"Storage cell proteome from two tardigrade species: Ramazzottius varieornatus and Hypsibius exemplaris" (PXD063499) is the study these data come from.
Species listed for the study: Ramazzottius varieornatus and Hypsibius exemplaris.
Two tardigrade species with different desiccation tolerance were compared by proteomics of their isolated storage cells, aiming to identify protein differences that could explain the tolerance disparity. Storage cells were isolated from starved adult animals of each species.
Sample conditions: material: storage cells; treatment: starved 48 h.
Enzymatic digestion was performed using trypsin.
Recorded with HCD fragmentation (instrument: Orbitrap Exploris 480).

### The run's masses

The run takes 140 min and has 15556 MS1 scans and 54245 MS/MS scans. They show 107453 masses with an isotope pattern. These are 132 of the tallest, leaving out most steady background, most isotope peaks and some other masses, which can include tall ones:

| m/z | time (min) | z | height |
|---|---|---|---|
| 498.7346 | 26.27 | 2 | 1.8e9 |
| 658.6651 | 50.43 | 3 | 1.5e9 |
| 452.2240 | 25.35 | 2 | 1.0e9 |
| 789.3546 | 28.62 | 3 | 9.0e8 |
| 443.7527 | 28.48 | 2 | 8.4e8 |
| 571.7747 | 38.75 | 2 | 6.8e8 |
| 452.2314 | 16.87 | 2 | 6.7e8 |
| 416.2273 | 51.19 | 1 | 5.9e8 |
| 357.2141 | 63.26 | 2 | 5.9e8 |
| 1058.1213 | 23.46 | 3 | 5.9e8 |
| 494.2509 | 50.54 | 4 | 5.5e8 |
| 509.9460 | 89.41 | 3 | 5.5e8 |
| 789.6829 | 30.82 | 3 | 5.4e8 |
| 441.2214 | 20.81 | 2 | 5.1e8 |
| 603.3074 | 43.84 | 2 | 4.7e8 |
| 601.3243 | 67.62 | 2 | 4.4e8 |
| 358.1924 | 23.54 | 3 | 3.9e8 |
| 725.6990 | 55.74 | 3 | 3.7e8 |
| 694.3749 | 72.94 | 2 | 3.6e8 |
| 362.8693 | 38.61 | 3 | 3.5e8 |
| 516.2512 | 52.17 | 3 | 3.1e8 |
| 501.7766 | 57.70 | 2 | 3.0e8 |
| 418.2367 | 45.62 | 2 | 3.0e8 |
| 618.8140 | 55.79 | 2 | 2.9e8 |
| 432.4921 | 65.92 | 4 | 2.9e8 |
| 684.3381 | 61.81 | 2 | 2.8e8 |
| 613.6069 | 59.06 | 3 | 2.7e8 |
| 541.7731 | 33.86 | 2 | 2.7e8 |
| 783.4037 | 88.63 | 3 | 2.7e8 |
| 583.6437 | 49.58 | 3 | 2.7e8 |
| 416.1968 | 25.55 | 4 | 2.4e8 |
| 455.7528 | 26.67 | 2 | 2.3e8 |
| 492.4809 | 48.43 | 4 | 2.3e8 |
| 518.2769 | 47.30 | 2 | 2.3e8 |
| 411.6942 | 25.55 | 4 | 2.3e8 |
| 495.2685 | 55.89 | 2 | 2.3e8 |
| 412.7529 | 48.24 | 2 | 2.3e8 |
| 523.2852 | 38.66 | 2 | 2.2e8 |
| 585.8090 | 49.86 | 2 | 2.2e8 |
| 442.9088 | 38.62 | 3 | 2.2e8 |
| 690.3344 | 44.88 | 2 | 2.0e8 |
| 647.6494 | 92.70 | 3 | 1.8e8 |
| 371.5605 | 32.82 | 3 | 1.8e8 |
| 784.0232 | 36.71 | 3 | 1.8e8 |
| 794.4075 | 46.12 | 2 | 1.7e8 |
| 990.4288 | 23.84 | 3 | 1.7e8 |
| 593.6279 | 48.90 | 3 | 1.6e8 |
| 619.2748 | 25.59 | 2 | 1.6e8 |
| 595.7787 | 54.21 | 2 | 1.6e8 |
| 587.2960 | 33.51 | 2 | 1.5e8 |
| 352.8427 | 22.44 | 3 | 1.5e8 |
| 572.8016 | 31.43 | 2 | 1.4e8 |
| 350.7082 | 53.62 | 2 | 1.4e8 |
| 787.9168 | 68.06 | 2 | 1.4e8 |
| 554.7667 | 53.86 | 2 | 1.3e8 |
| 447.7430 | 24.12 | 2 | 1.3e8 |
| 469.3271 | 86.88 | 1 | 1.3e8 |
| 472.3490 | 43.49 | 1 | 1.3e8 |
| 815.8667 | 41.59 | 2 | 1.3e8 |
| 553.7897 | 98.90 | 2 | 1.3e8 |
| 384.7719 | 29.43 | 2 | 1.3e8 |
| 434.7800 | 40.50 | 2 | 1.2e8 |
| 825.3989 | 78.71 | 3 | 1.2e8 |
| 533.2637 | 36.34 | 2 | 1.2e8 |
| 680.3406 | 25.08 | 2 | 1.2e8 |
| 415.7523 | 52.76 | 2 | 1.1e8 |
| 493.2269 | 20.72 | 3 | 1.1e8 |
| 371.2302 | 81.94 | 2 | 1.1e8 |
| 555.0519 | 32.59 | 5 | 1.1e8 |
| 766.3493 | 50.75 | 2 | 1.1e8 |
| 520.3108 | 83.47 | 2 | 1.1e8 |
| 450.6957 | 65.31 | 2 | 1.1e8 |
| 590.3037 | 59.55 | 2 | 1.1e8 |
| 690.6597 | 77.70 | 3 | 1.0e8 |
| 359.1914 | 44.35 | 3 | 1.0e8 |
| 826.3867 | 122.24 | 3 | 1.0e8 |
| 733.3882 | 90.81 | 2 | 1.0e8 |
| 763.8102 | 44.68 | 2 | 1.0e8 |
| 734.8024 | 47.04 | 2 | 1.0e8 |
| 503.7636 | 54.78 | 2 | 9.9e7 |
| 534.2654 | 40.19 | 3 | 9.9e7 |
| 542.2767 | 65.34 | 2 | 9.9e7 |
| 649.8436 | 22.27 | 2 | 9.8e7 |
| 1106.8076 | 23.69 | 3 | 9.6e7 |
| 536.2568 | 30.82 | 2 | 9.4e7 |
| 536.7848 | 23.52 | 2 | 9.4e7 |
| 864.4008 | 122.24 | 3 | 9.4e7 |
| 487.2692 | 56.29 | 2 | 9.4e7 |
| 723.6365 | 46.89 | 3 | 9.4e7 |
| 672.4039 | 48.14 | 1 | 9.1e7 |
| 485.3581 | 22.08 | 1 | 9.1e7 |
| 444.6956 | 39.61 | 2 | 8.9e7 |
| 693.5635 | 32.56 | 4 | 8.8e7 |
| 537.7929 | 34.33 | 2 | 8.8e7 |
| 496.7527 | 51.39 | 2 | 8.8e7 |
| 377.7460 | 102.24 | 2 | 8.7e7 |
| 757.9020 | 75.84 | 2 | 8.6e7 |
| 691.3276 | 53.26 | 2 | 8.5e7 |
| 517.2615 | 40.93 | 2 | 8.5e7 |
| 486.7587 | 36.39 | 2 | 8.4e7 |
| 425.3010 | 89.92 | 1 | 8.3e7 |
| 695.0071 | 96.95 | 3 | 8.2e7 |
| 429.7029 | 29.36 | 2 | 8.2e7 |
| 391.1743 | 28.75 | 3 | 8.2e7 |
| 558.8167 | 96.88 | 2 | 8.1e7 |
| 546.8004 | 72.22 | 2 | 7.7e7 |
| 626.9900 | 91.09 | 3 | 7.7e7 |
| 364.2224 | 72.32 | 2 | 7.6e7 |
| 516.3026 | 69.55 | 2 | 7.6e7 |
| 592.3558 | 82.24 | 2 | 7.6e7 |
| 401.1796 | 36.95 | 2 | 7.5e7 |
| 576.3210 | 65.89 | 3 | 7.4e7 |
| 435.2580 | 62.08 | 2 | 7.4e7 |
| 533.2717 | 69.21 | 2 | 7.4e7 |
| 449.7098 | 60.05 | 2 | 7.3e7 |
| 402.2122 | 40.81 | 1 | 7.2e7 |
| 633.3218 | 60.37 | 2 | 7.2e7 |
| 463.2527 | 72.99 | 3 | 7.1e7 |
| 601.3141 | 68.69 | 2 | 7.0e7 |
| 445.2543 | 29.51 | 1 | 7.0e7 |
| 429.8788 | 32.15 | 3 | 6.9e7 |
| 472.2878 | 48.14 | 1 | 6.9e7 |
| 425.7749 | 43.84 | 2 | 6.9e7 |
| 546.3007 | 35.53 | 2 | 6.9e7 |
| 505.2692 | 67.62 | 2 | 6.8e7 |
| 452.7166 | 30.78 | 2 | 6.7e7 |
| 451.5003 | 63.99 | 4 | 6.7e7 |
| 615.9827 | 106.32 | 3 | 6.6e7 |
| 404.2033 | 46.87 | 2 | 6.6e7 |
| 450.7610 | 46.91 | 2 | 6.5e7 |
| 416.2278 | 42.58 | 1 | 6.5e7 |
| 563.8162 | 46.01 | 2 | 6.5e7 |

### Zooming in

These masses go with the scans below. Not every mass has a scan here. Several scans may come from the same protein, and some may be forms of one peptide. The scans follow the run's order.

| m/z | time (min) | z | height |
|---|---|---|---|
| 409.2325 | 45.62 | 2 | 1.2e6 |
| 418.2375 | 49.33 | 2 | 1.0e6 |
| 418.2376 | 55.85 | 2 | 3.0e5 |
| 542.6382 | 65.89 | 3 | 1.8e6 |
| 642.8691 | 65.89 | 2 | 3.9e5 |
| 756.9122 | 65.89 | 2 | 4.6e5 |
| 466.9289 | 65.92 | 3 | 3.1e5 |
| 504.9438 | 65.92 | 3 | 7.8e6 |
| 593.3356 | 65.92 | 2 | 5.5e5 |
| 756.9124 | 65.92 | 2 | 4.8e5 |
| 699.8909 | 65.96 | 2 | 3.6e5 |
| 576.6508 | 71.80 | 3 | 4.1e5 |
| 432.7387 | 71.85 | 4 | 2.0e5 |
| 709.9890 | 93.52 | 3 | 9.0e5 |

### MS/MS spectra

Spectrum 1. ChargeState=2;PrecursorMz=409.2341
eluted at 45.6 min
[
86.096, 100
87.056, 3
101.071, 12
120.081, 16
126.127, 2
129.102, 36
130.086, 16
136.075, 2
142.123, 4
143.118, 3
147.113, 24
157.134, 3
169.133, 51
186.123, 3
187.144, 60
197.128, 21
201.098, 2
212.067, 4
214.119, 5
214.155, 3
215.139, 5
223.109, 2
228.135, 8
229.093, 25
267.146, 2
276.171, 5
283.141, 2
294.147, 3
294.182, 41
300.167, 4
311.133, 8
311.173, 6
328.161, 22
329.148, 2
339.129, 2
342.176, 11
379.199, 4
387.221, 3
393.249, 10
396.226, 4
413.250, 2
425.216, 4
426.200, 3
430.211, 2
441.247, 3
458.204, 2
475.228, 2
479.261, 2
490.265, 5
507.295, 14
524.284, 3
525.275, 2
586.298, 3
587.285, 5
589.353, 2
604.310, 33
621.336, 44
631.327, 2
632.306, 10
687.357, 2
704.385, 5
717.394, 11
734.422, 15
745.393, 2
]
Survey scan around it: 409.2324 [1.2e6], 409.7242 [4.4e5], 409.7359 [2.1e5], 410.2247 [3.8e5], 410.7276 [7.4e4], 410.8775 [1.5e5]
Fragment annotation: 86.096 is Imm-L/I, 87.056 is Imm-N, 120.081 is Imm-F, 129.102 is y1-H2O, 130.086 is y1-NH3, 147.113 is y1, 169.133 is a2, 186.123 is internal NV-CO, 197.128 is b2, 201.098 is internal NN-CO, 214.119 is internal NV, 228.135 is internal IN, 229.093 is internal NN, 276.171 is y2-H2O, 294.147 is b3-NH3, 294.182 is y2, 311.173 is b3, 328.161 is internal NNV, 342.176 is internal INN, 393.249 is y3, 425.216 is b4, 441.247 is internal INNV, 475.228 is internal NNVF, 490.265 is y4-NH3, 507.295 is y4, 524.284 is b5, 604.310 is y5-NH3, 621.336 is y5, 717.394 is y6-NH3, 734.422 is y6
Top hit: T(-18.01)INNVFK
Estimated confidence: 90%
Protein: Secretory-abundant heat soluble protein 2 (SAHS2, J7MAN2)

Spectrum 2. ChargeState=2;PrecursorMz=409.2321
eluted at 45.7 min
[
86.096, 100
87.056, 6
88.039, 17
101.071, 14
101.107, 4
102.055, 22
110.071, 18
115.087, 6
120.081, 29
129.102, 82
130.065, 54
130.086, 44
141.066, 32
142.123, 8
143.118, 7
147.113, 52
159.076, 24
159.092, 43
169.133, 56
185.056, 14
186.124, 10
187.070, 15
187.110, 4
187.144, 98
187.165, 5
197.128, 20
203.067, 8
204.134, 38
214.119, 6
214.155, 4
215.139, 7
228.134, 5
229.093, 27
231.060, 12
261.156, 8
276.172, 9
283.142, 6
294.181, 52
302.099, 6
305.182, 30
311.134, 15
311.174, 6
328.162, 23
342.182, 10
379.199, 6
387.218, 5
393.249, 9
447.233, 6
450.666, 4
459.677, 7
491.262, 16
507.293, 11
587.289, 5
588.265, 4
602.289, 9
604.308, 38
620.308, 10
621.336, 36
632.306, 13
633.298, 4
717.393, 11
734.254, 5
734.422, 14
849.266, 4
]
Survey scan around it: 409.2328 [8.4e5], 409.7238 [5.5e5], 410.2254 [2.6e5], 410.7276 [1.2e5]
Same precursor as scan 1 and at about the same time. The peaks in common include scan 1's b2, b3, y1, y2, y3, y4, y5 and y6.
Fragment annotation: 86.096 is Imm-L/I, 87.056 is Imm-N, 101.107 is Imm-K, 120.081 is Imm-F, 129.102 is y1-H2O, 130.086 is y1-NH3, 147.113 is y1, 169.133 is a2, 197.128 is b2, 276.172 is y2-H2O, 294.181 is y2, 311.174 is b3, 328.162 is internal NNV, 393.249 is y3, 507.293 is y4, 604.308 is y5-NH3, 621.336 is y5, 717.393 is y6-NH3, 734.422 is y6
Top hit: T(-18.01)INNVFK
Estimated confidence: 90%
Protein: Secretory-abundant heat soluble protein 2 (SAHS2, J7MAN2)

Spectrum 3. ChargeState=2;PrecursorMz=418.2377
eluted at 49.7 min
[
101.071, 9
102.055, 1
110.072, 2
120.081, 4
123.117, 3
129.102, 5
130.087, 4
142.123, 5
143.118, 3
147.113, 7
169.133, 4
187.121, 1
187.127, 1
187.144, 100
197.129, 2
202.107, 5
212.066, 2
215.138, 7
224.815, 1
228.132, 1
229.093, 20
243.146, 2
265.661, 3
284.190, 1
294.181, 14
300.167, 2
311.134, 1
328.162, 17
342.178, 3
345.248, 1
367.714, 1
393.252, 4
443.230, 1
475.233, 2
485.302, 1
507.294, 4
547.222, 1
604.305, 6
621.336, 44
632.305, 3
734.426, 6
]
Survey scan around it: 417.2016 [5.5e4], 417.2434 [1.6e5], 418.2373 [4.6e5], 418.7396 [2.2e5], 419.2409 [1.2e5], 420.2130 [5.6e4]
Compared with scan 1, this peptide measures about 18.01 Da heavier. Recurring here: that scan's y1, y2, y3, y4, y5 and y6. Shifted by that mass: scan 1's b2 to 215.138, b4 to 443.230.
Fragment annotation: 120.081 is Imm-F, 129.102 is y1-H2O, 130.087 is y1-NH3, 147.113 is y1, 187.144 is a2, 197.129 is b2-H2O, 215.138 is b2, 229.093 is internal NN, 294.181 is y2, 328.162 is internal NNV, 342.178 is internal INN, 367.714 is y6²⁺, 393.252 is y3, 443.230 is b4, 475.233 is internal NNVF, 507.294 is y4, 604.305 is y5-NH3, 621.336 is y5, 734.426 is y6
Top hit: TINNVFK
Estimated confidence: 99%
Protein: Secretory-abundant heat soluble protein 2 (SAHS2, J7MAN2)

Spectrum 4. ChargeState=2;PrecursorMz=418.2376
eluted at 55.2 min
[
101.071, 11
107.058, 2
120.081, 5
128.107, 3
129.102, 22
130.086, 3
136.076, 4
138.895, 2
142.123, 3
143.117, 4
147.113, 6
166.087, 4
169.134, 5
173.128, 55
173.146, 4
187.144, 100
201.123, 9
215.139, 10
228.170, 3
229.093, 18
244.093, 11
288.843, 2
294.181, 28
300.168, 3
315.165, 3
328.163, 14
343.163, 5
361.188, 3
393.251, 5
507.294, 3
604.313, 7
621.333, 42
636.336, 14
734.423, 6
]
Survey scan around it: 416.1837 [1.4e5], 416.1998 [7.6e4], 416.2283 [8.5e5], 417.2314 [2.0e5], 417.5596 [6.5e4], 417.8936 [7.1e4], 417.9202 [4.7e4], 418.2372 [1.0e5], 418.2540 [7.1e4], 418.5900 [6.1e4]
Same precursor as scan 3, but 6 min later. The peaks in common include that scan's b2, y1, y2, y3, y4, y5 and y6.
Fragment annotation: 120.081 is Imm-F, 129.102 is y1-H2O, 130.086 is y1-NH3, 147.113 is y1, 187.144 is a2, 215.139 is b2, 229.093 is internal NN, 294.181 is y2, 328.163 is internal NNV, 361.188 is internal NVF, 393.251 is y3, 507.294 is y4, 604.313 is y5-NH3, 621.333 is y5, 734.423 is y6
Top hit: TINNVFK
Estimated confidence: 99%
Protein: Secretory-abundant heat soluble protein 2 (SAHS2, J7MAN2)

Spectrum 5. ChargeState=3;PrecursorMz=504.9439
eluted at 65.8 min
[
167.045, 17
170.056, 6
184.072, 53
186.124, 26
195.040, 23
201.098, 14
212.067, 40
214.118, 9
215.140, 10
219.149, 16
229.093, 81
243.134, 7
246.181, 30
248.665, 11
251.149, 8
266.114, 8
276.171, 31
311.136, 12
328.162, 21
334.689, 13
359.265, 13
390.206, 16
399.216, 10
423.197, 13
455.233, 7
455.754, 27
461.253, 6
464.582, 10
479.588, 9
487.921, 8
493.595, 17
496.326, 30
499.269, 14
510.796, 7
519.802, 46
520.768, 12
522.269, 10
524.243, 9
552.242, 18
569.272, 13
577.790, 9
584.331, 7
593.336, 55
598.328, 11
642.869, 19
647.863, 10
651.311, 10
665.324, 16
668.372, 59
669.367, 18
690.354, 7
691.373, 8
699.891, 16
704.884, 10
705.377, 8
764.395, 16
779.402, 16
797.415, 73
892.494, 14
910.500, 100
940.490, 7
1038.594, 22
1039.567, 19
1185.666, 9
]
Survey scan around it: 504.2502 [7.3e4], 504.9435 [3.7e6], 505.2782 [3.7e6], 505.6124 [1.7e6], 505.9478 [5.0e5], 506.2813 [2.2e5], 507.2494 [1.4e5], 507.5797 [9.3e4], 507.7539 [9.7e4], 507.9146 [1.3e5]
Fragment annotation: 186.124 is internal NV-CO, 201.098 is a2, 212.067 is b2-NH3, 214.118 is internal NV, 215.140 is internal LE-CO, 229.093 is b2, 243.134 is internal LE, 246.181 is y2, 248.665 is y4²⁺, 251.149 is internal HL, 276.171 is internal FK, 311.136 is b3-NH3, 328.162 is b3, 334.689 is y6²⁺, 359.265 is y3, 390.206 is y7-H2O²⁺, 399.216 is y7²⁺, 423.197 is internal GDHL, 455.754 is y8²⁺, 496.326 is y4, 499.269 is precursor-NH3³⁺, 510.796 is y9-H2O²⁺, 519.802 is y9²⁺, 569.272 is b10-NH3²⁺, 584.331 is y10-H2O²⁺, 593.336 is y10²⁺, 642.869 is y11²⁺, 668.372 is y6, 691.373 is y12-NH3²⁺, 699.891 is y12²⁺, 779.402 is y7-H2O, 797.415 is y7, 892.494 is y8-H2O, 910.500 is y8, 1038.594 is y9, 1185.666 is y10
Top hit: NNVFKLEGDHLVK
Estimated confidence: 99%
Protein: Secretory-abundant heat soluble protein 2 (SAHS2, J7MAN2)

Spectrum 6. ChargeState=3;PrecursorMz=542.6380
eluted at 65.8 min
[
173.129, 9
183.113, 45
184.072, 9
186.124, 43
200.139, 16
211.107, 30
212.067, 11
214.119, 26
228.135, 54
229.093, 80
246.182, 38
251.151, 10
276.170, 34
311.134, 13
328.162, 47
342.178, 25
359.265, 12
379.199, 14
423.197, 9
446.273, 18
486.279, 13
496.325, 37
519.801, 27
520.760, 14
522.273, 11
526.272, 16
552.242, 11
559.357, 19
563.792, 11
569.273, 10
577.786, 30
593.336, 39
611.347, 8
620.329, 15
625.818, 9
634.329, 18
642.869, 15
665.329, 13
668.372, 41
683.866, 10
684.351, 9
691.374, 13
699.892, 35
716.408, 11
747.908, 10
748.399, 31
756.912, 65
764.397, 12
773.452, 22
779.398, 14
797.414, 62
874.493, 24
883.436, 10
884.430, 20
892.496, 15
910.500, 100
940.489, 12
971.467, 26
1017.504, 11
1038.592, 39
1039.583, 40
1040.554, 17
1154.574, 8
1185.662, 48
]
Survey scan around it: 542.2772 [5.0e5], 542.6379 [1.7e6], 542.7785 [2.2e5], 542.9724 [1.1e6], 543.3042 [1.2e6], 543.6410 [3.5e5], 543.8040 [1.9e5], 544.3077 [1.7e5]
Relative to scan 5, this peptide measures about 113.08 Da heavier. The two peak together, so the shorter may have broken off the longer in the ion source. The peaks in common include scan 5's y7, y8, y9, y9²⁺, y10, y10²⁺, y11²⁺ and y12²⁺. Moved by the same mass: scan 5's b2 to 342.178 (b3 here).
Fragment annotation: 186.124 is internal NV-CO, 200.139 is a2, 211.107 is b2-NH3, 214.119 is internal NV, 228.135 is b2, 229.093 is internal NN, 246.182 is y2, 251.151 is internal HL, 276.170 is internal FK, 328.162 is internal NNV, 342.178 is b3, 359.265 is y3, 423.197 is internal GDHL, 496.325 is y4, 519.801 is y9²⁺, 593.336 is y10²⁺, 611.347 is y5, 625.818 is b11-NH3²⁺, 634.329 is b11²⁺, 642.869 is y11²⁺, 668.372 is y6, 691.374 is y12-NH3²⁺, 699.892 is y12²⁺, 716.408 is b6, 747.908 is y13-H2O²⁺, 748.399 is y13-NH3²⁺, 756.912 is y13²⁺, 779.398 is y7-H2O, 797.414 is y7, 892.496 is y8-H2O, 910.500 is y8, 1038.592 is y9, 1185.662 is y10
Top hit: INNVFKLEGDHLVK
Estimated confidence: 99%
Protein: Secretory-abundant heat soluble protein 2 (SAHS2, J7MAN2)

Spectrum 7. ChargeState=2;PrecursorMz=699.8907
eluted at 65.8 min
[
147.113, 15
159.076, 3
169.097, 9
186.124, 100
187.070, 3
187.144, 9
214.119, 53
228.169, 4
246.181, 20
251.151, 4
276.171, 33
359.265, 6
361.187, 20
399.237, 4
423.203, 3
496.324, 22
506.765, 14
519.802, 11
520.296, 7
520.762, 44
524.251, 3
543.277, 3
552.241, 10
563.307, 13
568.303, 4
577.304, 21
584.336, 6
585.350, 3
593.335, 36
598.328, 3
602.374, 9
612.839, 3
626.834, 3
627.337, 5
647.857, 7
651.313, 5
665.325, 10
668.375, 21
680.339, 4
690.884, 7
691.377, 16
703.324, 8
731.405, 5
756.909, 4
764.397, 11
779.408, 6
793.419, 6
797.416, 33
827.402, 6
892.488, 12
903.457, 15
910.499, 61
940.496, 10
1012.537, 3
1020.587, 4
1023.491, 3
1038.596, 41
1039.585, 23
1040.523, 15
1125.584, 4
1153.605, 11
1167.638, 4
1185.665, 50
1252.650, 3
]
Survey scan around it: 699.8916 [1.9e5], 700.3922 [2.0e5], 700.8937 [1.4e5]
Relative to scan 5, the neutral mass is about 114.04 Da lighter. Shared peaks include scan 5's y4, y6, y7, y8, y9, y9²⁺, y10 and y10²⁺. Shifted by that mass: scan 5's b3 to 214.119 (b2 here).
Fragment annotation: 147.113 is y1, 159.076 is internal EG-CO, 186.124 is a2, 187.070 is internal EG, 214.119 is b2, 228.169 is y2-H2O, 246.181 is y2, 251.151 is internal HL, 276.171 is internal FK, 359.265 is y3, 361.187 is b3, 496.324 is y4, 519.802 is y9²⁺, 520.762 is b9²⁺, 568.303 is b10-H2O²⁺, 577.304 is b10²⁺, 593.335 is y10²⁺, 626.834 is b11²⁺, 627.337 is b11²⁺ M+1, 668.375 is y6, 690.884 is precursor-H2O²⁺, 691.377 is precursor-NH3²⁺, 731.405 is b6, 779.408 is y7-H2O, 797.416 is y7, 892.488 is y8-H2O, 903.457 is b8, 910.499 is y8, 1020.587 is y9-H2O, 1023.491 is b9-NH3, 1038.596 is y9, 1040.523 is b9, 1153.605 is b10, 1185.665 is y10
Top hit: NVFKLEGDHLVK
Estimated confidence: 99%
Protein: Secretory-abundant heat soluble protein 2 (SAHS2, J7MAN2)

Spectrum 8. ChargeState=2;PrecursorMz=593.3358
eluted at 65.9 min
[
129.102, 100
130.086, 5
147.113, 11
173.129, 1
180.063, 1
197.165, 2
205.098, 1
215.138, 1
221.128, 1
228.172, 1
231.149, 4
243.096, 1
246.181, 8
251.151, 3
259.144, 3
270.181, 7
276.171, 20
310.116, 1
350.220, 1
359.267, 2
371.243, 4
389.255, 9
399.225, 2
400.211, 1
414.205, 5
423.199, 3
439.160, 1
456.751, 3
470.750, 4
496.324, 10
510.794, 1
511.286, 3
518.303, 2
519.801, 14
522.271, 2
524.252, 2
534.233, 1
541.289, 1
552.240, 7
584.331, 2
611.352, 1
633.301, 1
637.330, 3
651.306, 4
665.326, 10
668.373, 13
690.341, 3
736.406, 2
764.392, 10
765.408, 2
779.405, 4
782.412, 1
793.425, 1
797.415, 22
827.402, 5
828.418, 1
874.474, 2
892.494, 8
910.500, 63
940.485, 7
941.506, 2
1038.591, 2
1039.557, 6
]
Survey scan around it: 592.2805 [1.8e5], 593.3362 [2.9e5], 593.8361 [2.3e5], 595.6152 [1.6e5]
Against scan 7, this peptide measures about 213.11 Da lighter. Shared peaks include scan 7's y2, y3, y4, y6, y7, y8, y9 and y9²⁺. Shifted by that mass, divided by the ion's charge: that scan's b6 to 518.303 (b4 here), b8 to 690.341 (b6 here), b9 to 827.402 (b7 here), b9²⁺ to 414.205 (b7²⁺ here), b10 to 940.485 (b8 here).
Fragment annotation: 129.102 is y1-H2O, 130.086 is y1-NH3, 147.113 is y1, 228.172 is y2-H2O, 246.181 is y2, 251.151 is internal HL, 259.144 is b2-NH3, 276.171 is b2, 310.116 is internal GDH, 350.220 is internal HLV, 359.267 is y3, 371.243 is b3-H2O, 389.255 is b3, 414.205 is b7²⁺, 423.199 is internal GDHL, 439.160 is internal EGDH, 470.750 is b8²⁺, 496.324 is y4, 510.794 is y9-H2O²⁺, 518.303 is b4, 519.801 is y9²⁺, 584.331 is precursor-H2O²⁺, 611.352 is y5, 668.373 is y6, 690.341 is b6, 779.405 is y7-H2O, 797.415 is y7, 827.402 is b7, 892.494 is y8-H2O, 910.500 is y8, 940.485 is b8, 1038.591 is y9, 1039.557 is b9
Top hit: FKLEGDHLVK
Estimated confidence: 99%
Protein: Secretory-abundant heat soluble protein 2 (SAHS2, J7MAN2)

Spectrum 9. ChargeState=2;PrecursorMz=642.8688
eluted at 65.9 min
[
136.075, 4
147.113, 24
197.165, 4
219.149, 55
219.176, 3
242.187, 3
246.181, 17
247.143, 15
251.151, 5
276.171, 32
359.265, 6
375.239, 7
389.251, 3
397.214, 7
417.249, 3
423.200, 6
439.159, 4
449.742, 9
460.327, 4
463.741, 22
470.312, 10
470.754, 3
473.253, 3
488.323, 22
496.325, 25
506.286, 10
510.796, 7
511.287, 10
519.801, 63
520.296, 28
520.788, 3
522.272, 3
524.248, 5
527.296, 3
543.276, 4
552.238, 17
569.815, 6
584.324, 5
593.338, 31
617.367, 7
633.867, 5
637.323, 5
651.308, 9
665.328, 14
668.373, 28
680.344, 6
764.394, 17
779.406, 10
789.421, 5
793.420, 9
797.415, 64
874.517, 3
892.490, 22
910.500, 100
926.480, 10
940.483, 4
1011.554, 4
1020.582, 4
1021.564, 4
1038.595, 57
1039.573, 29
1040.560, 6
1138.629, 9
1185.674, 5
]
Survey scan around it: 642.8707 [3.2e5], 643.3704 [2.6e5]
Relative to scan 8, the neutral mass is about 99.07 Da heavier. The two peak together, so the shorter may have broken off the longer in the ion source. The peaks in common include scan 8's y2, y3, y4, y6, y7, y8, y9 and y9²⁺. Moved by the same mass: scan 8's b2 to 375.239 (b3 here), b3 to 488.323 (b4 here), b4 to 617.367 (b5 here), b6 to 789.421 (b7 here), b7 to 926.480 (b8 here).
Fragment annotation: 147.113 is y1, 219.149 is a2, 242.187 is internal KL, 246.181 is y2, 247.143 is b2, 251.151 is internal HL, 276.171 is internal FK, 359.265 is y3, 375.239 is b3, 423.200 is internal GDHL, 439.159 is internal EGDH, 460.327 is a4, 463.741 is b8²⁺, 470.312 is b4-H2O, 488.323 is b4, 496.325 is y4, 510.796 is y9-H2O²⁺, 511.287 is y9-NH3²⁺, 519.801 is y9²⁺, 569.815 is b10²⁺, 584.324 is y10-H2O²⁺, 593.338 is y10²⁺, 617.367 is b5, 633.867 is precursor-H2O²⁺, 668.373 is y6, 779.406 is y7-H2O, 789.421 is b7, 797.415 is y7, 892.490 is y8-H2O, 910.500 is y8, 926.480 is b8, 1020.582 is y9-H2O, 1038.595 is y9, 1138.629 is b10, 1185.674 is y10
Top hit: VFKLEGDHLVK
Estimated confidence: 99%
Protein: Secretory-abundant heat soluble protein 2 (SAHS2, J7MAN2)

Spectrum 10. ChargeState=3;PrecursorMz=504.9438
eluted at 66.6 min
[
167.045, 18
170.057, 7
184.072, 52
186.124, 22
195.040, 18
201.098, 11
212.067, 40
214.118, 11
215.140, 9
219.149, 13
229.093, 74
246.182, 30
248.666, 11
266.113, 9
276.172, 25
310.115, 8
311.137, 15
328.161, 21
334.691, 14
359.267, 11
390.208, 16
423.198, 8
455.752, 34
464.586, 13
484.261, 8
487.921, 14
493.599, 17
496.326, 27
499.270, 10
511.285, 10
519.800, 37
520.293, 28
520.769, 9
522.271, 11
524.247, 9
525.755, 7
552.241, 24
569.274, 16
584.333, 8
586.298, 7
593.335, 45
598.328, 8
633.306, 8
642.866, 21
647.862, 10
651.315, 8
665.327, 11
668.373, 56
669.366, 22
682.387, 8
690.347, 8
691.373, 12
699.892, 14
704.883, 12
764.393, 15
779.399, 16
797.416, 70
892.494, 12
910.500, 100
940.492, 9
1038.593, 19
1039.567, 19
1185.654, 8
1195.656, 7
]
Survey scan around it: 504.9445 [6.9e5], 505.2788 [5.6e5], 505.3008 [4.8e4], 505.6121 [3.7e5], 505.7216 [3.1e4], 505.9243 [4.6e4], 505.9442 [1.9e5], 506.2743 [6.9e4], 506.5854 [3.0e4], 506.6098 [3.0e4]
Same precursor as scan 5. Recurring here: that scan's y8, y8²⁺, y9, y9²⁺, y10, y10²⁺, y11²⁺ and y12²⁺.
Fragment annotation: 186.124 is internal NV-CO, 201.098 is a2, 212.067 is b2-NH3, 214.118 is internal NV, 229.093 is b2, 246.182 is y2, 248.666 is y4²⁺, 276.172 is internal FK, 310.115 is internal GDH, 311.137 is b3-NH3, 328.161 is b3, 334.691 is y6²⁺, 359.267 is y3, 390.208 is y7-H2O²⁺, 423.198 is internal GDHL, 455.752 is y8²⁺, 496.326 is y4, 499.270 is precursor-NH3³⁺, 511.285 is y9-NH3²⁺, 519.800 is y9²⁺, 569.274 is b10-NH3²⁺, 584.333 is y10-H2O²⁺, 586.298 is b5-NH3, 593.335 is y10²⁺, 642.866 is y11²⁺, 668.373 is y6, 691.373 is y12-NH3²⁺, 699.892 is y12²⁺, 779.399 is y7-H2O, 797.416 is y7, 892.494 is y8-H2O, 910.500 is y8, 1038.593 is y9, 1185.654 is y10
Top hit: NNVFKLEGDHLVK
Estimated confidence: 99%
Protein: Secretory-abundant heat soluble protein 2 (SAHS2, J7MAN2)

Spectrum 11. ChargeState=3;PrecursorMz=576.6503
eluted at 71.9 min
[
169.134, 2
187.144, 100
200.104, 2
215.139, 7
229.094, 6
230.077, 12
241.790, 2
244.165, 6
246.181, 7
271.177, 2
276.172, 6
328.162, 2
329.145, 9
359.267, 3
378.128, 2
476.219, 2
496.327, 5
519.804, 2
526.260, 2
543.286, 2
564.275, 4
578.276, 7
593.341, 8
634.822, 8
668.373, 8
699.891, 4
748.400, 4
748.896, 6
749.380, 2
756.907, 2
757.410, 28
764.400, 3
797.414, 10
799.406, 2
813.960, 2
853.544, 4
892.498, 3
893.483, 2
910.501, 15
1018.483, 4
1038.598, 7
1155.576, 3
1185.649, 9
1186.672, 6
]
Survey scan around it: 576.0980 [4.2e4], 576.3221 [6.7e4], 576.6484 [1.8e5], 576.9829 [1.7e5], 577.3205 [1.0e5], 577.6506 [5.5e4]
Relative to scan 6, this peptide measures about 102.04 Da heavier. Shared peaks include scan 6's y6, y7, y8, y9, y9²⁺, y10, y10²⁺ and y12²⁺.
Fragment annotation: 187.144 is a2, 215.139 is b2, 230.077 is internal N(+0.98)N, 246.181 is y2, 276.172 is internal FK, 329.145 is internal N(+0.98)NV, 359.267 is y3, 476.219 is internal N(+0.98)NVF, 496.327 is y4, 519.804 is y9²⁺, 526.260 is b5-NH3, 543.286 is b5, 593.341 is y10²⁺, 668.373 is y6, 699.891 is y12²⁺, 748.400 is y13-H2O²⁺, 748.896 is y13-NH3²⁺, 757.410 is y13²⁺, 797.414 is y7, 813.960 is y14²⁺, 892.498 is y8-H2O, 893.483 is y8-NH3, 910.501 is y8, 1038.598 is y9, 1185.649 is y10
Top hit: TIN(+0.98)NVFKLEGDHLVK
Estimated confidence: 98%
Protein: Secretory-abundant heat soluble protein 2 (SAHS2, J7MAN2)

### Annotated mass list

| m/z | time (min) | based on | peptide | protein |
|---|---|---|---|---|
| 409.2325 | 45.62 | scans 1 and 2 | T(-18.01)INNVFK | SAHS2 |
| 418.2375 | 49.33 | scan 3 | TINNVFK | SAHS2 |
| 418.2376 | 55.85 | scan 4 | TINNVFK | SAHS2 |
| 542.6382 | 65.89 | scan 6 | INNVFKLEGDHLVK | SAHS2 |
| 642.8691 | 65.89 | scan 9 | VFKLEGDHLVK | SAHS2 |
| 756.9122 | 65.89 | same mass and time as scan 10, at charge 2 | NNVFKLEGDHLVK | SAHS2 |
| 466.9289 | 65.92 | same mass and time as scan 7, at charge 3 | NVFKLEGDHLVK | SAHS2 |
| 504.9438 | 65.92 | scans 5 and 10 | NNVFKLEGDHLVK | SAHS2 |
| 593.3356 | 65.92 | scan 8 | FKLEGDHLVK | SAHS2 |
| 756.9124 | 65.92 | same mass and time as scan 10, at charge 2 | NNVFKLEGDHLVK | SAHS2 |
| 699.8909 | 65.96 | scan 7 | NVFKLEGDHLVK | SAHS2 |
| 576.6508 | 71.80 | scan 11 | TIN(+0.98)NVFKLEGDHLVK | SAHS2 |
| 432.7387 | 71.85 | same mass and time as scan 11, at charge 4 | TIN(+0.98)NVFKLEGDHLVK | SAHS2 |
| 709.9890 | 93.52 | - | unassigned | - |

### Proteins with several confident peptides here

- Scans 1, 2, 3, 4, 5, 6, 7, 8, 9, 10 and 11: 7 peptides of Secretory-abundant heat soluble protein 2 (SAHS2, J7MAN2). These scans cover residues 143-157 of its 174 residues.